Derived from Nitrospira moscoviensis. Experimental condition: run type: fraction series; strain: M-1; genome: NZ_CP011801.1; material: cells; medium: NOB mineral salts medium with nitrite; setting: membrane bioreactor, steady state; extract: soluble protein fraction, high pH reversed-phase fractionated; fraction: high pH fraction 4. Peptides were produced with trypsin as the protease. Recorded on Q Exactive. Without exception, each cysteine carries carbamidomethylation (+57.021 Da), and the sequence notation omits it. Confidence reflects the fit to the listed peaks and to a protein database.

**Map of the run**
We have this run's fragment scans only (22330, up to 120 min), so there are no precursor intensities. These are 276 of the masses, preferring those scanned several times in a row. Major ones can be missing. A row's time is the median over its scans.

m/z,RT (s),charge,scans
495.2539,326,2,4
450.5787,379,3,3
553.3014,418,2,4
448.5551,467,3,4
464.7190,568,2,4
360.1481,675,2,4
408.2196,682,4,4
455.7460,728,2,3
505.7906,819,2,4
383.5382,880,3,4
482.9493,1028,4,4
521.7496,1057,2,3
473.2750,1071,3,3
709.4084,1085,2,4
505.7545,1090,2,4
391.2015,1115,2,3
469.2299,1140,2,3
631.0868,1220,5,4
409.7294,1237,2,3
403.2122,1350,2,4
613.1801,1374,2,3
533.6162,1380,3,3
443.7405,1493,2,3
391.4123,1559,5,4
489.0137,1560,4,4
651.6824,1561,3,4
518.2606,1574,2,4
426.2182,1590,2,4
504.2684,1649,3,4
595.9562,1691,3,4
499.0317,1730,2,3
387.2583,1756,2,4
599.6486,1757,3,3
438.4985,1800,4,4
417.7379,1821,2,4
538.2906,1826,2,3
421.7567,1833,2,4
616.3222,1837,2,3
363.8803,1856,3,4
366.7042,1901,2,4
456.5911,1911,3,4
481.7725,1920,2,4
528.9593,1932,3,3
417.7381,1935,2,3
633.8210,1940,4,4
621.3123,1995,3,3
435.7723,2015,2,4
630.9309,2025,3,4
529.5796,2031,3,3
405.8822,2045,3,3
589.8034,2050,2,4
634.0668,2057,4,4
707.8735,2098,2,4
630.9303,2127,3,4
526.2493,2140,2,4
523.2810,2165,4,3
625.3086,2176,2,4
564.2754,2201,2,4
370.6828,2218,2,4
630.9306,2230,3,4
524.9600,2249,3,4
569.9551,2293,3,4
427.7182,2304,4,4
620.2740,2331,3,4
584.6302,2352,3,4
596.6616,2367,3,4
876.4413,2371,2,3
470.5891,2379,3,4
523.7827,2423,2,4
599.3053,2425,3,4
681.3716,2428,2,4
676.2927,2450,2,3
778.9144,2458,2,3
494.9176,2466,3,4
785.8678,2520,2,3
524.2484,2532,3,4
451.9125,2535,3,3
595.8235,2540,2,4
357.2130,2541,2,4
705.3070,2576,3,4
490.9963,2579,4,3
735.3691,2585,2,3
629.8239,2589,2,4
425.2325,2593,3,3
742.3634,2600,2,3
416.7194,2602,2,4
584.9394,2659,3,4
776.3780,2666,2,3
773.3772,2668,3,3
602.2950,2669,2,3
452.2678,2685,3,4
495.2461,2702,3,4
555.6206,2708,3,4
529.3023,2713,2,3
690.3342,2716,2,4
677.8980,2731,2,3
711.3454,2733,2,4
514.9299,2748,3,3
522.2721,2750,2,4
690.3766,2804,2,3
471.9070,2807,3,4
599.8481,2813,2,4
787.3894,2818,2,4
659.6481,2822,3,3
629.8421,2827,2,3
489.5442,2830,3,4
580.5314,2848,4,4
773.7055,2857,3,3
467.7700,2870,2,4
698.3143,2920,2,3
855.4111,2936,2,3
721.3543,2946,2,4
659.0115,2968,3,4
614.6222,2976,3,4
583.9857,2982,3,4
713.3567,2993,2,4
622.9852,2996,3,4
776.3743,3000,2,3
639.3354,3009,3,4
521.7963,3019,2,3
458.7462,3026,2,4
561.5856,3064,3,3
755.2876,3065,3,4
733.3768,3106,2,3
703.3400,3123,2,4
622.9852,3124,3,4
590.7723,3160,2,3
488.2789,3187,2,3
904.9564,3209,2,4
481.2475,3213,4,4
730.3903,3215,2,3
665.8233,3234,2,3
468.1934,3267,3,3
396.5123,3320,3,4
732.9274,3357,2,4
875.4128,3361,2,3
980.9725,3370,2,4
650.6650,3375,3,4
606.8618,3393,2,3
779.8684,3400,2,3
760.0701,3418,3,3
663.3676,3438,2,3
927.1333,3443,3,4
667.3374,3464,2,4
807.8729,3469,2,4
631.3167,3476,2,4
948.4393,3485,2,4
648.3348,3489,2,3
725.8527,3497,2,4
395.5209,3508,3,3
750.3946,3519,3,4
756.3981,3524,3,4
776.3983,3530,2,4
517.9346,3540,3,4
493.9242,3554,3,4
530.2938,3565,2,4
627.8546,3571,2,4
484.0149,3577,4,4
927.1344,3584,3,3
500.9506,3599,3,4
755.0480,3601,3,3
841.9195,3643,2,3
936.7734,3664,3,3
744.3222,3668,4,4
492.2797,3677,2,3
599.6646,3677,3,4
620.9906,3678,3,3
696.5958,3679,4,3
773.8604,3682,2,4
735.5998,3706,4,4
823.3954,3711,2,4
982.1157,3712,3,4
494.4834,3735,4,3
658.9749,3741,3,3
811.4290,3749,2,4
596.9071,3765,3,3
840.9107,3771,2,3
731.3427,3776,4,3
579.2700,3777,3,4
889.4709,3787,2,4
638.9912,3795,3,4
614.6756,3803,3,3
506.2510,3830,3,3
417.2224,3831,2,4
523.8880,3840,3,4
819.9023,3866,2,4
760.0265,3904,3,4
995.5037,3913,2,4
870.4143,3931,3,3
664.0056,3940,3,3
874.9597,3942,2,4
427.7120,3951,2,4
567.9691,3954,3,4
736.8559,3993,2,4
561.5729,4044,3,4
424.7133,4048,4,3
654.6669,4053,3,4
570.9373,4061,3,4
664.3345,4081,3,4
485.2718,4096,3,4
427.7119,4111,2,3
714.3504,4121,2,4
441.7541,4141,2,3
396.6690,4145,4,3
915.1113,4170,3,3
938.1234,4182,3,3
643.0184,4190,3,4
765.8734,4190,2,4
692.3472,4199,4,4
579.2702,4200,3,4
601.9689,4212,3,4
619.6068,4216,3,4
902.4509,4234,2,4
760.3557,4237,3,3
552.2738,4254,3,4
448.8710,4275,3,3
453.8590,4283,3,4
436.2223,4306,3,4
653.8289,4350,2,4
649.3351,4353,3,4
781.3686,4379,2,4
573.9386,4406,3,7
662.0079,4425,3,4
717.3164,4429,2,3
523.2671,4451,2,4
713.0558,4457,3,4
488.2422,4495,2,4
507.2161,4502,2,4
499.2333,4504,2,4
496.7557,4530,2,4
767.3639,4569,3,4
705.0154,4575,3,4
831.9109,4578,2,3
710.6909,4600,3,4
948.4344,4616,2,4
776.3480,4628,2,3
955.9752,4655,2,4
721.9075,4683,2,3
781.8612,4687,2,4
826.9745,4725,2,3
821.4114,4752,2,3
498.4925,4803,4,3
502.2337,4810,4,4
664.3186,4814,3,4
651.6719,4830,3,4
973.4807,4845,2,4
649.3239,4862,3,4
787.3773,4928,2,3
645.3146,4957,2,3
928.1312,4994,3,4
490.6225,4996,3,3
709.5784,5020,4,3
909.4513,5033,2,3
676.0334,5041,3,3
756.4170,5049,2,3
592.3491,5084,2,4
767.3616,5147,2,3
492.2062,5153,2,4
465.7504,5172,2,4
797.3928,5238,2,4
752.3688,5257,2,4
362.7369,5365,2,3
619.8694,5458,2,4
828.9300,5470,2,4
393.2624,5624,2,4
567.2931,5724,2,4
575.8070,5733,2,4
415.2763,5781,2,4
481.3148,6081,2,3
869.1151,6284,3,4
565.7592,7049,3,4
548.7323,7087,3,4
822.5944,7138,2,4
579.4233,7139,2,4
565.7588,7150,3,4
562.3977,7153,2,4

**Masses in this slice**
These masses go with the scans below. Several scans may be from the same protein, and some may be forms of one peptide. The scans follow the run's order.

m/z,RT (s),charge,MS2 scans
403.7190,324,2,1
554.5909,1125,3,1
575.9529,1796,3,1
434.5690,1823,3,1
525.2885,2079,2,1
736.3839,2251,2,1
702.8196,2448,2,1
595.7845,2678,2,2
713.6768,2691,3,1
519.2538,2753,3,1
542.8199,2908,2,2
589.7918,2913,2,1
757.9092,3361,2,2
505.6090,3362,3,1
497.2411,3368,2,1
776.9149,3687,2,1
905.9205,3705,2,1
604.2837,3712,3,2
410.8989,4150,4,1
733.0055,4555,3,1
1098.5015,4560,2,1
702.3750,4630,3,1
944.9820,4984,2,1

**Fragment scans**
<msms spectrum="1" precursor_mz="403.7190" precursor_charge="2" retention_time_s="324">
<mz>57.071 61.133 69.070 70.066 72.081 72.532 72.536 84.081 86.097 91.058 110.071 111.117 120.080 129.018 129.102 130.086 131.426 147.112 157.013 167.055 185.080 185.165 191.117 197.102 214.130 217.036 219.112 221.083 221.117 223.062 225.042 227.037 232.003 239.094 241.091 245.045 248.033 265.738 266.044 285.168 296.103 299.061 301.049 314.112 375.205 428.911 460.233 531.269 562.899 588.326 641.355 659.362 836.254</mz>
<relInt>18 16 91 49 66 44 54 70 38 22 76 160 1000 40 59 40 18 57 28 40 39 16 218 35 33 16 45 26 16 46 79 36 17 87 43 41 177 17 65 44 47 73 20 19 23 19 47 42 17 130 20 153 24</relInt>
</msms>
Fragment matches:
| m/z | ion |
|---|---|
| 147.112 | y1 +K |
| 375.205 | y3 +PM |
| 588.326 | y5 +GR |
| 659.362 | y6 +A |
| 219.112 | b2 +FA |
| 129.102 | y1-H2O |
| 130.086 | y1-NH3 |
| 191.117 | a2 |
| 214.130 | int. GR |
| 285.168 | int. AGR |
| 70.066 | immonium P |
| 84.081 | immonium K-NH3 |
| 120.080 | immonium F |
Potential peptides:
1) FAGRPMK [confident]
From: Putative NiFe hydrogenase small subunit (hupS, A0A088NA13)

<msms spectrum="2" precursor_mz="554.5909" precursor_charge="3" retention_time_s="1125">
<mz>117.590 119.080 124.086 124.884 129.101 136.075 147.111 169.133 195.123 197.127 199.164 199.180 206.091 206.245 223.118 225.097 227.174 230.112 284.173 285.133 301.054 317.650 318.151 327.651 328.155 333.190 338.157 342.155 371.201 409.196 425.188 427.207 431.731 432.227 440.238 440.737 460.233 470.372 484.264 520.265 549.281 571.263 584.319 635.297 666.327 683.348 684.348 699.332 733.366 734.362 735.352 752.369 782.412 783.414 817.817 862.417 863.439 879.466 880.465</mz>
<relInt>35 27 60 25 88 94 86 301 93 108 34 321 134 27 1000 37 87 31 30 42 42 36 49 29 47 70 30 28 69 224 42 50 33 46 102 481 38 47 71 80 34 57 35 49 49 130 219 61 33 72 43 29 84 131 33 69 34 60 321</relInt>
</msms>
Fragment matches:
| m/z | ion |
|---|---|
| 147.111 | y1 +K |
| 284.173 | y2 +H |
| 371.201 | y3 +S |
| 584.319 | y5 +NV |
| 699.332 | y6 +D |
| 862.417 | y7 +Y |
| 285.133 | b2 +HF |
| 342.155 | b3 +G |
| 571.263 | b5 +TQ |
| 129.101 | y1-H2O |
| 425.188 | b4-H2O |
| 327.651 | b6-H2O(2+) |
| 136.075 | immonium Y |
Potential peptides:
1) HFGTQTQYDNVSHK [fairly confident]
From: Ferric uptake regulation protein (fur, A0A0K2G8T7)

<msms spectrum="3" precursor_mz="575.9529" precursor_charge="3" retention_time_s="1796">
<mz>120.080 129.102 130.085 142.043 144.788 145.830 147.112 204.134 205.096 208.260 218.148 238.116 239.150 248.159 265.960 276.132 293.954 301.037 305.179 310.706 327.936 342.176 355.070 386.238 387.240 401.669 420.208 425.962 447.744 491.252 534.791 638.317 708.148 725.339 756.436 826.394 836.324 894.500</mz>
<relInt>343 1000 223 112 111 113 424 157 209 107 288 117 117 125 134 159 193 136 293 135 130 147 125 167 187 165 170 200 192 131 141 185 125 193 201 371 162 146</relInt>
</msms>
Fragment matches:
| m/z | ion |
|---|---|
| 147.112 | y1 +K |
| 248.159 | y2 +T |
| 305.179 | y3 +G |
| 420.208 | y4 +D |
| 491.252 | y5 +A |
| 638.317 | y6 +F |
| 725.339 | y7 +S |
| 826.394 | y8 +T |
| 342.176 | b3 +VNQ |
| 129.102 | y1-H2O |
| 130.085 | y1-NH3 |
| 120.080 | immonium F |
Potential peptides:
1) VNQKPTTMTSFADGTK [confident]
From: Oxidoreductase domain protein (NITMOv2_3407, A0A0K2GG17)

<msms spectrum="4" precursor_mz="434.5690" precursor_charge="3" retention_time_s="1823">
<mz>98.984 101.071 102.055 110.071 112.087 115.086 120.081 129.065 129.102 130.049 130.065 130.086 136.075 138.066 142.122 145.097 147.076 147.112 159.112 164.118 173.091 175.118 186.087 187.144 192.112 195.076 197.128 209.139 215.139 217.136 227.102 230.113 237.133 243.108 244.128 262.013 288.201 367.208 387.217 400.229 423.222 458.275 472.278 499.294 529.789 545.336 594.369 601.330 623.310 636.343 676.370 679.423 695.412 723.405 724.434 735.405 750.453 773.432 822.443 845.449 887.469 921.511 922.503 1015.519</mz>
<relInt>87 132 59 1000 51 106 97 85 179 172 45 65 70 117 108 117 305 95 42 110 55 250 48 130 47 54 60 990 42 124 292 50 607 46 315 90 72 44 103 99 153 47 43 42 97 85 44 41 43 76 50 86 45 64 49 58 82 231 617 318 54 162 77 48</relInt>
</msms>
Fragment matches:
| m/z | ion |
|---|---|
| 147.076 | y1 +Q |
| 244.128 | y2 +P |
| 822.443 | y7 |
| 237.133 | b2 +HV |
| 367.208 | b7(2+) |
| 472.278 | b9(2+) +PL |
| 529.789 | b10(2+) +D |
| 129.065 | y1-H2O |
| 130.049 | y1-NH3 |
| 227.102 | y2-NH3 |
| 209.139 | a2 |
| 400.229 | int. SVGR |
| 423.222 | int. PPLD |
| 101.071 | immonium Q |
| 110.071 | immonium H |
| 112.087 | immonium R-NH3 |
Potential peptides:
1) HVSVGRPPLDPQ [confident]
From: UDP-glucose 6-dehydrogenase (udg, A0A0K2GIT0)

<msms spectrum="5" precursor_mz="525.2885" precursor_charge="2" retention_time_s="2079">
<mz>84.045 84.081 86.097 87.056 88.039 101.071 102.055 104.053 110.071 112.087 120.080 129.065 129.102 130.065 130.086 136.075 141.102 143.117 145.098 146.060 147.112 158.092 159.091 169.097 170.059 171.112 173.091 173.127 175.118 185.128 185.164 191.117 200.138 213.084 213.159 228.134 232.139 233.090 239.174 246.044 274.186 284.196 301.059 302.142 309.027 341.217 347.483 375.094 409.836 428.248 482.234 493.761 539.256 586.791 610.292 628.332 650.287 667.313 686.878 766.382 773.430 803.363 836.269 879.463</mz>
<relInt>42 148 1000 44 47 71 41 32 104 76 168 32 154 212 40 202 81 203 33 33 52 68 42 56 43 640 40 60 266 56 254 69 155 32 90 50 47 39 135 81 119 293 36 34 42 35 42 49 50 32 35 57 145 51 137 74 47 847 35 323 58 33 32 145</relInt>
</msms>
Fragment matches:
| m/z | ion |
|---|---|
| 175.118 | y1 +R |
| 232.139 | y2 +G |
| 482.234 | y4 +YS |
| 539.256 | y5 +G |
| 610.292 | y6 +A |
| 667.313 | y7 +G |
| 766.382 | y8 +V |
| 879.463 | y9 +L |
| 171.112 | b2 +VA |
| 284.196 | b3 +L |
| 158.092 | y1-NH3 |
| 302.142 | y3-NH3 |
| 650.287 | y7-NH3 |
| 143.117 | a2 |
| 101.071 | int. GA-CO |
| 129.065 | int. GA |
| 185.128 | int. AL |
| 185.164 | int. LV-CO |
| 213.159 | int. LV |
| 228.134 | int. VGA |
| 341.217 | int. ALVG |
| 86.097 | immonium L/I |
| 112.087 | immonium R-NH3 |
| 136.075 | immonium Y |
Potential peptides:
1) VALVGAGYSGR [confident]
From: Oxidoreductase domain protein (NITMOv2_3407, A0A0K2GG17)

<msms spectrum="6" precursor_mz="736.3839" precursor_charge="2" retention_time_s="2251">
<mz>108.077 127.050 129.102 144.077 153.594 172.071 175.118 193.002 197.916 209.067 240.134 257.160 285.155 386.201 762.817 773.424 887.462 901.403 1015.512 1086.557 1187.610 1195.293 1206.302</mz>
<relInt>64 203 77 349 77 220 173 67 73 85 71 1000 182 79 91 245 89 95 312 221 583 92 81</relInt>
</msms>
Fragment matches:
| m/z | ion |
|---|---|
| 175.118 | y1 +R |
| 1086.557 | y10 |
| 1187.610 | y11 +T |
| 285.155 | b3 +ING |
| 386.201 | b4 +T |
| 257.160 | a3 |
| 144.077 | int. NG-CO |
| 172.071 | int. NG |
Potential peptides:
1) INGTPVTDPGTMLR [doubtful]
From: Type II secretion system protein GspC N-terminal domain-containing protein (NITMOv2_4799, A0A0K2GKL1), if the peptide is right

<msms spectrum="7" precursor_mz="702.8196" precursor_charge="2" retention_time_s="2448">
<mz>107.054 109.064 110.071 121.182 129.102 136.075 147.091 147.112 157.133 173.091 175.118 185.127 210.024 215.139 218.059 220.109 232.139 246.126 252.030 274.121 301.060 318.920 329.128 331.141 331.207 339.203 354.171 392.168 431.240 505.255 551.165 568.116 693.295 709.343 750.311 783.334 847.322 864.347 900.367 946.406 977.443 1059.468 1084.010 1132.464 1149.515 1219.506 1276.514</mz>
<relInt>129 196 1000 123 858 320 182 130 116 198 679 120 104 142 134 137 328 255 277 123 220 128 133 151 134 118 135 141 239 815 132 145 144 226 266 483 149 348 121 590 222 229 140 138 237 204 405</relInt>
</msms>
Fragment matches:
| m/z | ion |
|---|---|
| 175.118 | y1 +R |
| 392.168 | y3 +GC |
| 505.255 | y4 +L |
| 783.334 | y6 +YD |
| 946.406 | y7 +Y |
| 1059.468 | y8 +L |
| 1219.506 | y9 +C |
| 1276.514 | y10 +G |
| 329.128 | b3-NH3 |
| 331.141 | int. GCL |
| 136.075 | immonium Y |
Potential peptides:
1) KGCLYYDLGCR [confident]
From: Putative NiFe hydrogenase small subunit (hupS, A0A088NA13)

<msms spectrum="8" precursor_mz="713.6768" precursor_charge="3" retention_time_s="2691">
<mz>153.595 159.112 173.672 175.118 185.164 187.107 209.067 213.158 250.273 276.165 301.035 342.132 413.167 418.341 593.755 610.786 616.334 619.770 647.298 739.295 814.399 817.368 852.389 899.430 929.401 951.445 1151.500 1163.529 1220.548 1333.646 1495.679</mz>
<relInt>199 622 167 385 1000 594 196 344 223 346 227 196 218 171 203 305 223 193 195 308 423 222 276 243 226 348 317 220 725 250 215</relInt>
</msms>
Fragment matches:
| m/z | ion |
|---|---|
| 175.118 | y1 +R |
| 814.399 | y7 |
| 1163.529 | y10 +PHD |
| 1220.548 | y11 +G |
| 610.786 | y11(2+) |
| 1333.646 | y12 +I |
| 899.430 | y16(2+) |
| 213.158 | b2 +IV |
| 185.164 | a2 |
Potential peptides:
1) IVETEAYIGPHDLACHASR [fairly confident]
From: Putative 3-methyladenine DNA glycosylase (NITMOv2_0567, A0A0K2G7S1)

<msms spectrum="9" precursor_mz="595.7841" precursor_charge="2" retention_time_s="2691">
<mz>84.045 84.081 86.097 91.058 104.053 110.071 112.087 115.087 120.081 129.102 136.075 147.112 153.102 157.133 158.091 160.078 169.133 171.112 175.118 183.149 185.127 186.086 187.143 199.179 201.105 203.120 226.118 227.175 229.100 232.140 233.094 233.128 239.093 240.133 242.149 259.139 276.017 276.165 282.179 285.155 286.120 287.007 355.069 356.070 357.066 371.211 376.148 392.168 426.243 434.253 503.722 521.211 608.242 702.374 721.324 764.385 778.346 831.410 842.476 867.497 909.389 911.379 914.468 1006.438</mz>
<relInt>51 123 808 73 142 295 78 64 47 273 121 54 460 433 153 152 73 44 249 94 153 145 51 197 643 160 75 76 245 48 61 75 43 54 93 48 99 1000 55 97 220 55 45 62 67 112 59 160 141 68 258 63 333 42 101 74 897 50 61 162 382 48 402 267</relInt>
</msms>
Fragment matches:
| m/z | ion |
|---|---|
| 175.118 | y1 +R |
| 392.168 | y3 +GC |
| 521.211 | y4 +E |
| 608.242 | y5 +S |
| 721.324 | y6 +L |
| 778.346 | y7 +G |
| 909.389 | y8 +M |
| 1006.438 | y9 +P |
| 503.722 | y9(2+) |
| 185.127 | b2 +AL |
| 282.179 | b3 +P |
| 158.091 | y1-NH3 |
| 157.133 | a2 |
| 286.120 | int. PMG |
| 84.045 | immonium E-H2O |
| 86.097 | immonium L/I |
| 104.053 | immonium M |
| 112.087 | immonium R-NH3 |
Potential peptides:
1) ALPMGLSEGCR [confident]
From: Oxidoreductase domain protein (NITMOv2_3407, A0A0K2GG17)

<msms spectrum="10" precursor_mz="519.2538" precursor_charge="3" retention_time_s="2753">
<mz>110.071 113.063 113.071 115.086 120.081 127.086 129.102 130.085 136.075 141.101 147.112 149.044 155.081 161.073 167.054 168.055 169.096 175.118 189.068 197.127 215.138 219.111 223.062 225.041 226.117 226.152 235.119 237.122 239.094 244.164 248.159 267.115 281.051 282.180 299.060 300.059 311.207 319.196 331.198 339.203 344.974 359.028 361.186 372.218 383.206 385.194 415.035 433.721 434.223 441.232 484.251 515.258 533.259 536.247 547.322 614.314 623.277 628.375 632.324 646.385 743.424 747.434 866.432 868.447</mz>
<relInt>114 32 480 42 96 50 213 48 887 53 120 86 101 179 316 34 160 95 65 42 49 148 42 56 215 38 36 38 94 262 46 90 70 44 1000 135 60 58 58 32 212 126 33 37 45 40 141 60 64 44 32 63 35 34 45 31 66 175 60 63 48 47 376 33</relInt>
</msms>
Fragment matches:
| m/z | ion |
|---|---|
| 147.112 | y1 +K |
| 244.164 | y2 +P |
| 331.198 | y3 +S |
| 533.259 | y5 +SD |
| 632.324 | y6 +V |
| 385.194 | y7(2+) +H |
| 866.432 | y8 +P |
| 433.721 | y8(2+) |
| 189.068 | b2 +GM |
| 129.102 | y1-H2O |
| 130.085 | y1-NH3 |
| 226.152 | y2-H2O |
| 614.314 | y6-H2O |
| 161.073 | a2 |
| 226.117 | int. GPA |
| 282.180 | int. PAL |
| 339.203 | int. GPAL |
| 536.247 | int. PHVSD |
| 623.277 | int. PHVSDS |
| 110.071 | immonium H |
| 136.075 | immonium Y |
| 434.223 | y8(2+) isotope |
Potential peptides:
1) GMYGPALPHVSDSPK [confident]
From: Oxidoreductase domain protein (NITMOv2_3407, A0A0K2GG17)

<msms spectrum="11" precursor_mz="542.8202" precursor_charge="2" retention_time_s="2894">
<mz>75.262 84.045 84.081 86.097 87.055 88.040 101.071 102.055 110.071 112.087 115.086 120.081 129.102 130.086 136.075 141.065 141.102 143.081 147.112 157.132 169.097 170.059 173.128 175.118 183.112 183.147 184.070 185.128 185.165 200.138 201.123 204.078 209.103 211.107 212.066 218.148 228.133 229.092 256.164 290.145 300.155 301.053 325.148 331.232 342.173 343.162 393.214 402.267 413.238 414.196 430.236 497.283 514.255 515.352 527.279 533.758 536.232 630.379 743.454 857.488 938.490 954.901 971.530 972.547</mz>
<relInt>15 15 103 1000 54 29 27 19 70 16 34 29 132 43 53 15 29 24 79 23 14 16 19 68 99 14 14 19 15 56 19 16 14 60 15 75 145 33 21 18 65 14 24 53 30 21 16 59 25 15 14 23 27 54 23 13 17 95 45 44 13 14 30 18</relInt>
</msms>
Fragment matches:
| m/z | ion |
|---|---|
| 147.112 | y1 +K |
| 218.148 | y2 +A |
| 331.232 | y3 +L |
| 402.267 | y4 +A |
| 515.352 | y5 +L |
| 630.379 | y6 +D |
| 743.454 | y7 +I |
| 228.133 | b2 +IN |
| 342.173 | b3 +N |
| 129.102 | y1-H2O |
| 130.086 | y1-NH3 |
| 201.123 | y2-NH3 |
| 211.107 | b2-NH3 |
| 325.148 | b3-NH3 |
| 200.138 | a2 |
| 157.132 | int. LA-CO |
| 185.128 | int. LA |
| 229.092 | int. NN |
| 256.164 | int. ALA |
| 300.155 | int. DLA |
| 343.162 | int. NID |
| 413.238 | int. IDLA |
| 84.081 | immonium K-NH3 |
| 86.097 | immonium L/I |
| 87.055 | immonium N |
| 88.040 | immonium D |
Potential peptides:
1) INNIDLALAK [confident]
From: Putative Outer membrane efflux protein (NITMOv2_4293, A0A0K2GI97)

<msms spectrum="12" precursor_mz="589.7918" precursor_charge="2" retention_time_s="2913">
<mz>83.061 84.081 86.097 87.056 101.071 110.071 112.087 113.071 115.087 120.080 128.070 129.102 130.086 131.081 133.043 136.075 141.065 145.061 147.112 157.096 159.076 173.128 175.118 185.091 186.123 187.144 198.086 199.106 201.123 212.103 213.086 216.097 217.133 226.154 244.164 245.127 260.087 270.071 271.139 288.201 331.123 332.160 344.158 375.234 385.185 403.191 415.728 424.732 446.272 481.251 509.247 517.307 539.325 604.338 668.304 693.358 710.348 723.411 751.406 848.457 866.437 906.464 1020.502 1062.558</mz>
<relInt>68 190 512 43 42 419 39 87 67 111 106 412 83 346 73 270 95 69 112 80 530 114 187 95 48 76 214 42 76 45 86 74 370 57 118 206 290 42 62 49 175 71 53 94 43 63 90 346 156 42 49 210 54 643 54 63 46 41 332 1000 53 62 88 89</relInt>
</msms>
Fragment matches:
| m/z | ion |
|---|---|
| 175.118 | y1 +R |
| 288.201 | y2 +L |
| 375.234 | y3 +S |
| 446.272 | y4 +A |
| 517.307 | y5 +A |
| 604.338 | y6 +S |
| 751.406 | y7 +F |
| 848.457 | y8 +P |
| 424.732 | y8(2+) |
| 1020.502 | y10 +GD |
| 159.076 | b2 +AS |
| 216.097 | b3 +G |
| 331.123 | b4 +D |
| 415.728 | y8-H2O(2+) |
| 141.065 | b2-H2O |
| 198.086 | b3-H2O |
| 131.081 | a2 |
| 145.061 | int. SG |
| 173.128 | int. SL-CO |
| 185.091 | int. DP-CO |
| 201.123 | int. SL |
| 213.086 | int. DP |
| 217.133 | int. PF-CO |
| 245.127 | int. PF |
| 260.087 | int. SGD |
| 332.160 | int. PFS |
| 86.097 | immonium L/I |
| 112.087 | immonium R-NH3 |
| 120.080 | immonium F |
Potential peptides:
1) ASGDPFSAASLR [confident]
From: Tetratricopeptide repeat protein (NITMOv2_1818, A0A0K2GBB6)

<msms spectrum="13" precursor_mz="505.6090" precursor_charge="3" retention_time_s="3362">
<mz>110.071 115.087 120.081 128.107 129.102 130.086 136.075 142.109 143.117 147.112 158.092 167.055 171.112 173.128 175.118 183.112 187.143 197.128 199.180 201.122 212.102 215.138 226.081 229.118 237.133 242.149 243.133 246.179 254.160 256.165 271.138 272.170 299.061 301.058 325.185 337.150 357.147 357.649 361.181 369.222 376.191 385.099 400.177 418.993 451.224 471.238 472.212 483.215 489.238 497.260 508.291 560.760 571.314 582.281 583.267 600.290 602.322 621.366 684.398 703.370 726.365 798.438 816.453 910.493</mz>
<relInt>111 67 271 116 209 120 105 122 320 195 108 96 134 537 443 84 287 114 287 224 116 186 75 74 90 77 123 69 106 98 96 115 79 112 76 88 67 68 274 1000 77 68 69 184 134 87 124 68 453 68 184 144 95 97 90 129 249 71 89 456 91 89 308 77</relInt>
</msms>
Fragment matches:
| m/z | ion |
|---|---|
| 175.118 | y1 +R |
| 361.181 | y3 +GE |
| 489.238 | y4 +Q |
| 602.322 | y5 +L |
| 703.370 | y6 +T |
| 816.453 | y7 +L |
| 201.122 | b2 +VT |
| 600.290 | b6 |
| 158.092 | y1-NH3 |
| 472.212 | y4-NH3 |
| 798.438 | y7-H2O |
| 183.112 | b2-H2O |
| 582.281 | b6-H2O |
| 583.267 | b6-NH3 |
| 173.128 | a2 |
| 271.138 | int. NGV |
| 400.177 | int. VENG |
Potential peptides:
1) VTVENGVLTLQGER [confident]
From: Heat shock protein, Hsp20 family (NITMOv2_2089, A0A0K2GC20)

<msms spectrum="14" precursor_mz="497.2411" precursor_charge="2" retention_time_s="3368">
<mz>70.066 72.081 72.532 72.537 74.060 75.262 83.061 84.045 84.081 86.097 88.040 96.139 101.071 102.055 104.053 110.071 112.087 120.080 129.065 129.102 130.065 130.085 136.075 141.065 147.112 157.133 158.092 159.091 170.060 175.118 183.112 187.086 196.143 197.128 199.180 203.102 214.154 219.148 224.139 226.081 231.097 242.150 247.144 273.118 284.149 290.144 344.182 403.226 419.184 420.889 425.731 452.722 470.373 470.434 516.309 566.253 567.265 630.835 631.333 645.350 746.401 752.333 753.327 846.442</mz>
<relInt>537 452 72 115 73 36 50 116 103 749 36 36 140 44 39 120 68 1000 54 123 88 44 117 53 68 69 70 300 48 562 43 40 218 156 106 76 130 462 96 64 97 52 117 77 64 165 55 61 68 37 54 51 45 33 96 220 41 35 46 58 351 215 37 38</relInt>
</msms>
Fragment matches:
| m/z | ion |
|---|---|
| 175.118 | y1 +R |
| 290.144 | y2 +D |
| 419.184 | y3 +E |
| 566.253 | y4 +F |
| 752.333 | y5 +W |
| 242.150 | b2 +QL |
| 158.092 | y1-NH3 |
| 273.118 | y2-NH3 |
| 224.139 | b2-H2O |
| 101.071 | a1 |
| 214.154 | a2 |
| 84.045 | immonium E-H2O |
| 86.097 | immonium L/I |
| 88.040 | immonium D |
| 102.055 | immonium E |
| 112.087 | immonium R-NH3 |
| 120.080 | immonium F |
| 159.091 | immonium W |
Potential peptides:
1) QLWFEDR [confident]
From: Putative 3-methyladenine DNA glycosylase (NITMOv2_0567, A0A0K2G7S1)
Probable second peptide in the scan: FVTELLDR (2+, m/z 496.77): b2 247.144, y3 403.226, y4 516.309, y5 645.350, y6 746.401

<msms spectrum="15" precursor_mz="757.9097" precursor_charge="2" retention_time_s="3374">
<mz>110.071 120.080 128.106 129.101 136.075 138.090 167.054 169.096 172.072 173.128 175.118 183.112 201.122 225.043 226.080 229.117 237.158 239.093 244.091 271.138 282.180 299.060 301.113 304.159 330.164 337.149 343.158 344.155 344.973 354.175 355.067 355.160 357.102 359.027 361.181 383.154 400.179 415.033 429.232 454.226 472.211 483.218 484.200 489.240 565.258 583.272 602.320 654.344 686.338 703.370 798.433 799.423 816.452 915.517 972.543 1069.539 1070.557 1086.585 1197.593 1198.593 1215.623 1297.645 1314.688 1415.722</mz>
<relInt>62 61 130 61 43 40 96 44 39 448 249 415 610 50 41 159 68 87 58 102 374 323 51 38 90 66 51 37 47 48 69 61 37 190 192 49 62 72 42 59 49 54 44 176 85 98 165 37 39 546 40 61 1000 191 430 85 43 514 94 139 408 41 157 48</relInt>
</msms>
The same neutral mass as scan 13, in a different charge state and at about the same time. The peaks in common include that scan's b2, y1, y3, y4, y5, y6 and y7.
Fragment matches:
| m/z | ion |
|---|---|
| 175.118 | y1 +R |
| 304.159 | y2 +E |
| 361.181 | y3 +G |
| 489.240 | y4 +Q |
| 602.320 | y5 +L |
| 703.370 | y6 +T |
| 816.452 | y7 +L |
| 915.517 | y8 +V |
| 972.543 | y9 +G |
| 1086.585 | y10 +N |
| 1215.623 | y11 +E |
| 1314.688 | y12 +V |
| 201.122 | b2 +VT |
| 429.232 | b4 +VE |
| 344.155 | y3-NH3 |
| 472.211 | y4-NH3 |
| 686.338 | y6-NH3 |
| 798.433 | y7-H2O |
| 799.423 | y7-NH3 |
| 1198.593 | y11-NH3 |
| 183.112 | b2-H2O |
| 282.180 | b3-H2O |
| 583.272 | b6-NH3 |
| 173.128 | a2 |
| 172.072 | int. NG |
| 226.080 | int. EN-H2O |
| 229.117 | int. VE |
| 244.091 | int. EN |
| 271.138 | int. NGV |
| 301.113 | int. ENG |
| 330.164 | int. TVE |
| 343.158 | int. VEN |
| 400.179 | int. VENG |
Potential peptides:
1) VTVENGVLTLQGER [confident]
From: Heat shock protein, Hsp20 family (NITMOv2_2089, A0A0K2GC20)

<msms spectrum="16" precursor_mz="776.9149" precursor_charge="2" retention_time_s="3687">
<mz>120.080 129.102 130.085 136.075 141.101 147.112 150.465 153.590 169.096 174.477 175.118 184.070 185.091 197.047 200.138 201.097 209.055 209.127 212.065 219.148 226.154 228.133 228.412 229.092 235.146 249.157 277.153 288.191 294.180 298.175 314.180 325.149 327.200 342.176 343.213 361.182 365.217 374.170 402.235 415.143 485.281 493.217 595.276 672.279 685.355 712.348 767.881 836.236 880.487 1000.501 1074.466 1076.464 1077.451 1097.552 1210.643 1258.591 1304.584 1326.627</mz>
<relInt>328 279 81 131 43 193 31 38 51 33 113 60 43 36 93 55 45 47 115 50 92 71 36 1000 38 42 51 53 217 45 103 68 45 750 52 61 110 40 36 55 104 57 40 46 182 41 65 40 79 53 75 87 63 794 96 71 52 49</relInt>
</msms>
Fragment matches:
| m/z | ion |
|---|---|
| 175.118 | y1 +R |
| 485.281 | y5 |
| 685.355 | y7 +AE |
| 1000.501 | y10 +SLD |
| 1097.552 | y11 +P |
| 1210.643 | y12 +L |
| 229.092 | b2 +NN |
| 342.176 | b3 +L |
| 212.065 | b2-NH3 |
| 325.149 | b3-NH3 |
| 201.097 | a2 |
| 314.180 | a3 |
| 141.101 | int. AP-CO |
| 169.096 | int. AP |
| 185.091 | int. PS |
| 200.138 | int. NL-CO |
| 228.133 | int. NL |
| 298.175 | int. LPS |
Potential peptides:
1) NNLLPSLDAEAAPAR picked at isotope +1 [fairly confident]
From: Putative Outer membrane efflux protein (NITMOv2_4293, A0A0K2GI97)

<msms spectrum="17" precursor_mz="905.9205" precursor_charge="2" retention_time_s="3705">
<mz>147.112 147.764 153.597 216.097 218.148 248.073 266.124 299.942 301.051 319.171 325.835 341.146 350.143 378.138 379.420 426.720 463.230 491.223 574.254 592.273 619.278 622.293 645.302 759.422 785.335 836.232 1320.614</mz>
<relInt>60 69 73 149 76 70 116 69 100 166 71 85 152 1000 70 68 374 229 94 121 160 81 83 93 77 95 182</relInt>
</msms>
Fragment matches:
| m/z | ion |
|---|---|
| 147.112 | y1 +K |
| 218.148 | y2 +A |
| 759.422 | y6 |
| 1320.614 | y11 |
| 378.138 | b3 +(pyro)-QEH |
| 491.223 | b4 +I |
| 592.273 | b5 +T |
| 574.254 | b5-H2O |
| 645.302 | b6-H2O |
| 350.143 | a3 |
| 463.230 | a4 |
| 266.124 | int. HQ |
Potential peptides:
1) (pyro)-QEHITAEEMYHQLAK [fairly confident]
From: Ferric uptake regulation protein (fur, A0A0K2G8T7)

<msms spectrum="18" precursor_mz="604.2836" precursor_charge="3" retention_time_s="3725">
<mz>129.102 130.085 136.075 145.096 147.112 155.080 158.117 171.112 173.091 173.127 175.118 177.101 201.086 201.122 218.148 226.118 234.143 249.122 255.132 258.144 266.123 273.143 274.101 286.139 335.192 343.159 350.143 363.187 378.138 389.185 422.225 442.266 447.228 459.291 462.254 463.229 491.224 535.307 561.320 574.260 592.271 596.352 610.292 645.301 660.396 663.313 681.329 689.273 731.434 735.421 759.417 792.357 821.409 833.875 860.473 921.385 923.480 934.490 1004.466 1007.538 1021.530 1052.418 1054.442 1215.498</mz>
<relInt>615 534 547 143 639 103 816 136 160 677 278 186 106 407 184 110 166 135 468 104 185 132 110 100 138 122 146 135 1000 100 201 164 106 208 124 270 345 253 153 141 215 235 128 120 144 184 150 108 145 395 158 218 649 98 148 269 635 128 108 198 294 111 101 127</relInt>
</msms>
The same neutral mass as scan 17, in a different charge state and at about the same time. Shared peaks include scan 17's b3, b4, b5, y1, y2 and y6.
Fragment matches:
| m/z | ion |
|---|---|
| 147.112 | y1 +K |
| 218.148 | y2 +A |
| 459.291 | y4 +QL |
| 596.352 | y5 +H |
| 759.417 | y6 +Y |
| 610.292 | y10(2+) |
| 378.138 | b3 +(pyro)-QEH |
| 491.224 | b4 +I |
| 592.271 | b5 +T |
| 663.313 | b6 +A |
| 792.357 | b7 +E |
| 921.385 | b8 +E |
| 1052.418 | b9 +M |
| 1215.498 | b10 +Y |
| 129.102 | y1-H2O |
| 130.085 | y1-NH3 |
| 201.122 | y2-NH3 |
| 442.266 | y4-NH3 |
| 574.260 | b5-H2O |
| 645.301 | b6-H2O |
| 350.143 | a3 |
| 463.229 | a4 |
| 136.075 | immonium Y |
Potential peptides:
1) (pyro)-QEHITAEEMYHQLAK [confident]
From: Ferric uptake regulation protein (fur, A0A0K2G8T7)
Probable second peptide in the scan: SLFEAVVVTDK (2+, m/z 604.33): y3 363.187, y4 462.254, y5 561.320, y8 860.473, y9 1007.538

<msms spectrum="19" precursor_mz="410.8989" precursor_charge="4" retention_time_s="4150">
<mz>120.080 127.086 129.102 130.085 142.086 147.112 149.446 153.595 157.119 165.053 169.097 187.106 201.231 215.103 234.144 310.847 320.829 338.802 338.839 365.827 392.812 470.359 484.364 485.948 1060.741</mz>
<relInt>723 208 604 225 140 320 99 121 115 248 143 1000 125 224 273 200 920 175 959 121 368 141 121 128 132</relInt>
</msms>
Fragment matches: no assignments
Potential peptides: no peptide assigned

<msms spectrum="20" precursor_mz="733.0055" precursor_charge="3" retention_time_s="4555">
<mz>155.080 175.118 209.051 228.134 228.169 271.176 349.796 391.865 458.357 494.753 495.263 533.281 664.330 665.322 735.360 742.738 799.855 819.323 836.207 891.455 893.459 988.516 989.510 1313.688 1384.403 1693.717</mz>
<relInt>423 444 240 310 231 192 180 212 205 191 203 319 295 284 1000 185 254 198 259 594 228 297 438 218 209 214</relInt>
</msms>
Fragment matches:
| m/z | ion |
|---|---|
| 175.118 | y1 +R |
| 533.281 | y4 +NML |
| 664.330 | y5 +M |
| 735.360 | y6 +A |
| 891.455 | y8 +GV |
| 988.516 | y9 +P |
| 494.753 | y9(2+) |
| 228.134 | b3 +AGV |
| 271.176 | y2-NH3 |
| 155.080 | int. PG |
Potential peptides:
1) AGVIYSNSDGDEPGVAMNMLR picked at isotope +1 [fairly confident]
From: Oxidoreductase domain protein (NITMOv2_3407, A0A0K2GG17)

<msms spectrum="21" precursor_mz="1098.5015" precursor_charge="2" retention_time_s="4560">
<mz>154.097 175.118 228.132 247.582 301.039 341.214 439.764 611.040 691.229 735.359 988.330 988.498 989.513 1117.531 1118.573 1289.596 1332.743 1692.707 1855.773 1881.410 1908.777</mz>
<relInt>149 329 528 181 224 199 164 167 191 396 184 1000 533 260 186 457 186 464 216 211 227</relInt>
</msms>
Fragment matches:
| m/z | ion |
|---|---|
| 175.118 | y1 +R |
| 735.359 | y6 |
| 988.498 | y9 +PGV |
| 1117.531 | y10 +E |
| 1289.596 | y12 +GD |
| 1692.707 | y16 |
| 1855.773 | y17 +Y |
| 228.132 | b3 +AGV |
| 341.214 | b4 +I |
| 1908.777 | b19 |
Potential peptides:
1) AGVIYSNSDGDEPGVAMNMLR [fairly confident]
From: Oxidoreductase domain protein (NITMOv2_3407, A0A0K2GG17)

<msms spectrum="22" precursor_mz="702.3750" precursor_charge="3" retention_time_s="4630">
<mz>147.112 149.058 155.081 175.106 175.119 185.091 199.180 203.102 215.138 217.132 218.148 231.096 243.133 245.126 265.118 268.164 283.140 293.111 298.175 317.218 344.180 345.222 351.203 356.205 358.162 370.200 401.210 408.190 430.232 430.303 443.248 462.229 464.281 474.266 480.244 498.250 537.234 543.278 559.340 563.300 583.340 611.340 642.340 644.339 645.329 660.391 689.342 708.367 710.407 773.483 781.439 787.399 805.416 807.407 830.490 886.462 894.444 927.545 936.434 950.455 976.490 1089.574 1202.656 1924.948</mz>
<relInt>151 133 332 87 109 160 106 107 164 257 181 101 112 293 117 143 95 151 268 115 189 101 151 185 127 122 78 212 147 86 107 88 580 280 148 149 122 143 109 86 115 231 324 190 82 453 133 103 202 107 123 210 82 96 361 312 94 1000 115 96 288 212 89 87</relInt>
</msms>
Fragment matches:
| m/z | ion |
|---|---|
| 147.112 | y1 +K |
| 218.148 | y2 +A |
| 317.218 | y3 +V |
| 430.303 | y4 +L |
| 559.340 | y5 +E |
| 660.391 | y6 +T |
| 773.483 | y7 +I |
| 830.490 | y8 +G |
| 927.545 | y9 +P |
| 464.281 | y9(2+) |
| 243.133 | b2 +LE |
| 543.278 | b5 +KGD |
| 642.340 | b6 +V |
| 370.200 | b7(2+) +P |
| 886.462 | b8 +F |
| 215.138 | a2 |
| 268.164 | int. PGI |
| 344.180 | int. ITE |
| 408.190 | int. PFY |
| 443.248 | int. TELV |
| 498.250 | int. PGITE |
| 537.234 | int. PFYE |
| 611.340 | int. PGITEL |
Potential peptides:
1) LEKGDVPFYEPGITELVAK [confident]
From: UDP-glucose 6-dehydrogenase (udg, A0A0K2GIT0)

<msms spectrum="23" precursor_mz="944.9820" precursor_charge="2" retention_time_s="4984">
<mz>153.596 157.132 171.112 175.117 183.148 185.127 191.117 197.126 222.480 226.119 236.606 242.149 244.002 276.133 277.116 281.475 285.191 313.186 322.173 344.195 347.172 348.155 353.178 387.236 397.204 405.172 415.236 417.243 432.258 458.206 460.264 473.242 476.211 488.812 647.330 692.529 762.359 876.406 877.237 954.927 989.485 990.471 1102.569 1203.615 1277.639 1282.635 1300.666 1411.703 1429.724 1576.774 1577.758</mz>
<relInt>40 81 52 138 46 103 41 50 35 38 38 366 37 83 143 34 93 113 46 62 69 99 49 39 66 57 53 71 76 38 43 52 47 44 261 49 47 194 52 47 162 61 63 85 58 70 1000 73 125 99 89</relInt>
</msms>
Fragment matches:
| m/z | ion |
|---|---|
| 175.117 | y1 +R |
| 417.243 | y3 +LE |
| 647.330 | y5 +TE |
| 762.359 | y6 +D |
| 876.406 | y7 +N |
| 989.485 | y8 +I |
| 1102.569 | y9 +L |
| 1203.615 | y10 +T |
| 1300.666 | y11 +P |
| 1429.724 | y12 +E |
| 1576.774 | y13 +F |
| 185.127 | b2 +AL |
| 242.149 | b3 +G |
| 313.186 | b4 +A |
| 1411.703 | y12-H2O |
| 157.132 | a2 |
| 285.191 | a4 |
| 171.112 | int. LG |
| 276.133 | int. GAF |
| 277.116 | int. FE |
| 348.155 | int. AFE |
| 405.172 | int. GAFE |
Potential peptides:
1) ALGAFEPTLINDTELER [confident]
From: Putative Outer membrane efflux protein (NITMOv2_4293, A0A0K2GI97)

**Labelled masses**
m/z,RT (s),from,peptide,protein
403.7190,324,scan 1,FAGRPMK,hupS
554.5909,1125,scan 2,HFGTQTQYDNVSHK,fur
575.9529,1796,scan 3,VNQKPTTMTSFADGTK,Oxidoreductase domain protein (A0A0K2GG17)
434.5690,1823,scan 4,HVSVGRPPLDPQ,udg
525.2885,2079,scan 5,VALVGAGYSGR,Oxidoreductase domain protein (A0A0K2GG17)
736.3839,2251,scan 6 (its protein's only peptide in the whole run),INGTPVTDPGTMLR (only a guess),"Type II secretion system protein GspC N-terminal domain-containing protein (A0A0K2GKL1), if the peptide is right (rests on one peptide)"
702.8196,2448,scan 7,KGCLYYDLGCR,hupS
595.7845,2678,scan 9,ALPMGLSEGCR,Oxidoreductase domain protein (A0A0K2GG17)
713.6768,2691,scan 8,IVETEAYIGPHDLACHASR,Putative 3-methyladenine DNA glycosylase (A0A0K2G7S1)
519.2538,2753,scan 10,GMYGPALPHVSDSPK,Oxidoreductase domain protein (A0A0K2GG17)
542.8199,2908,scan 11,INNIDLALAK,Putative Outer membrane efflux protein (A0A0K2GI97)
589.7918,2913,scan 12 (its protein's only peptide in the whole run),ASGDPFSAASLR,Tetratricopeptide repeat protein (A0A0K2GBB6) (rests on one peptide)
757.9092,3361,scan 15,VTVENGVLTLQGER,"Heat shock protein, Hsp20 family (A0A0K2GC20)"
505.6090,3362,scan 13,VTVENGVLTLQGER,"Heat shock protein, Hsp20 family (A0A0K2GC20)"
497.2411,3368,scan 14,QLWFEDR,Putative 3-methyladenine DNA glycosylase (A0A0K2G7S1)
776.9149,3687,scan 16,NNLLPSLDAEAAPAR picked at isotope +1,Putative Outer membrane efflux protein (A0A0K2GI97)
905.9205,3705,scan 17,(pyro)-QEHITAEEMYHQLAK,fur
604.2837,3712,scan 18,(pyro)-QEHITAEEMYHQLAK,fur
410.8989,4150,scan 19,no label,-
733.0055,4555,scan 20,AGVIYSNSDGDEPGVAMNMLR picked at isotope +1,Oxidoreductase domain protein (A0A0K2GG17)
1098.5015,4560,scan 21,AGVIYSNSDGDEPGVAMNMLR,Oxidoreductase domain protein (A0A0K2GG17)
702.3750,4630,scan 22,LEKGDVPFYEPGITELVAK,udg
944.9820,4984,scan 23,ALGAFEPTLINDTELER,Putative Outer membrane efflux protein (A0A0K2GI97)

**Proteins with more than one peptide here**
- Scans 1 and 7: 2 peptides of Putative NiFe hydrogenase small subunit (hupS, A0A088NA13). These scans cover residues 88-94 and 222-232 of its 320 residues.
- Scans 2, 17 and 18: 2 peptides of Ferric uptake regulation protein (fur, A0A0K2G8T7). These scans cover residues 36-50 and 77-90 of its 143 residues.
- Scans 3, 5, 9, 10, 20 and 21: 5 peptides of Oxidoreductase domain protein (NITMOv2_3407, A0A0K2GG17). These scans cover residues 20-30, 150-170, 205-220, 240-254 and 379-389 of its 426 residues.
- Scans 4 and 22: 2 peptides of UDP-glucose 6-dehydrogenase (udg, A0A0K2GIT0). These scans cover residues 39-57 and 427-438 of its 438 residues.
- Scans 8 and 14: 2 peptides of Putative 3-methyladenine DNA glycosylase (NITMOv2_0567, A0A0K2G7S1). These scans cover residues 44-62 and 141-147 of its 188 residues.
- Scans 11, 16 and 23: 3 peptides of Putative Outer membrane efflux protein (NITMOv2_4293, A0A0K2GI97). These scans cover residues 71-87 and 317-341 of its 492 residues.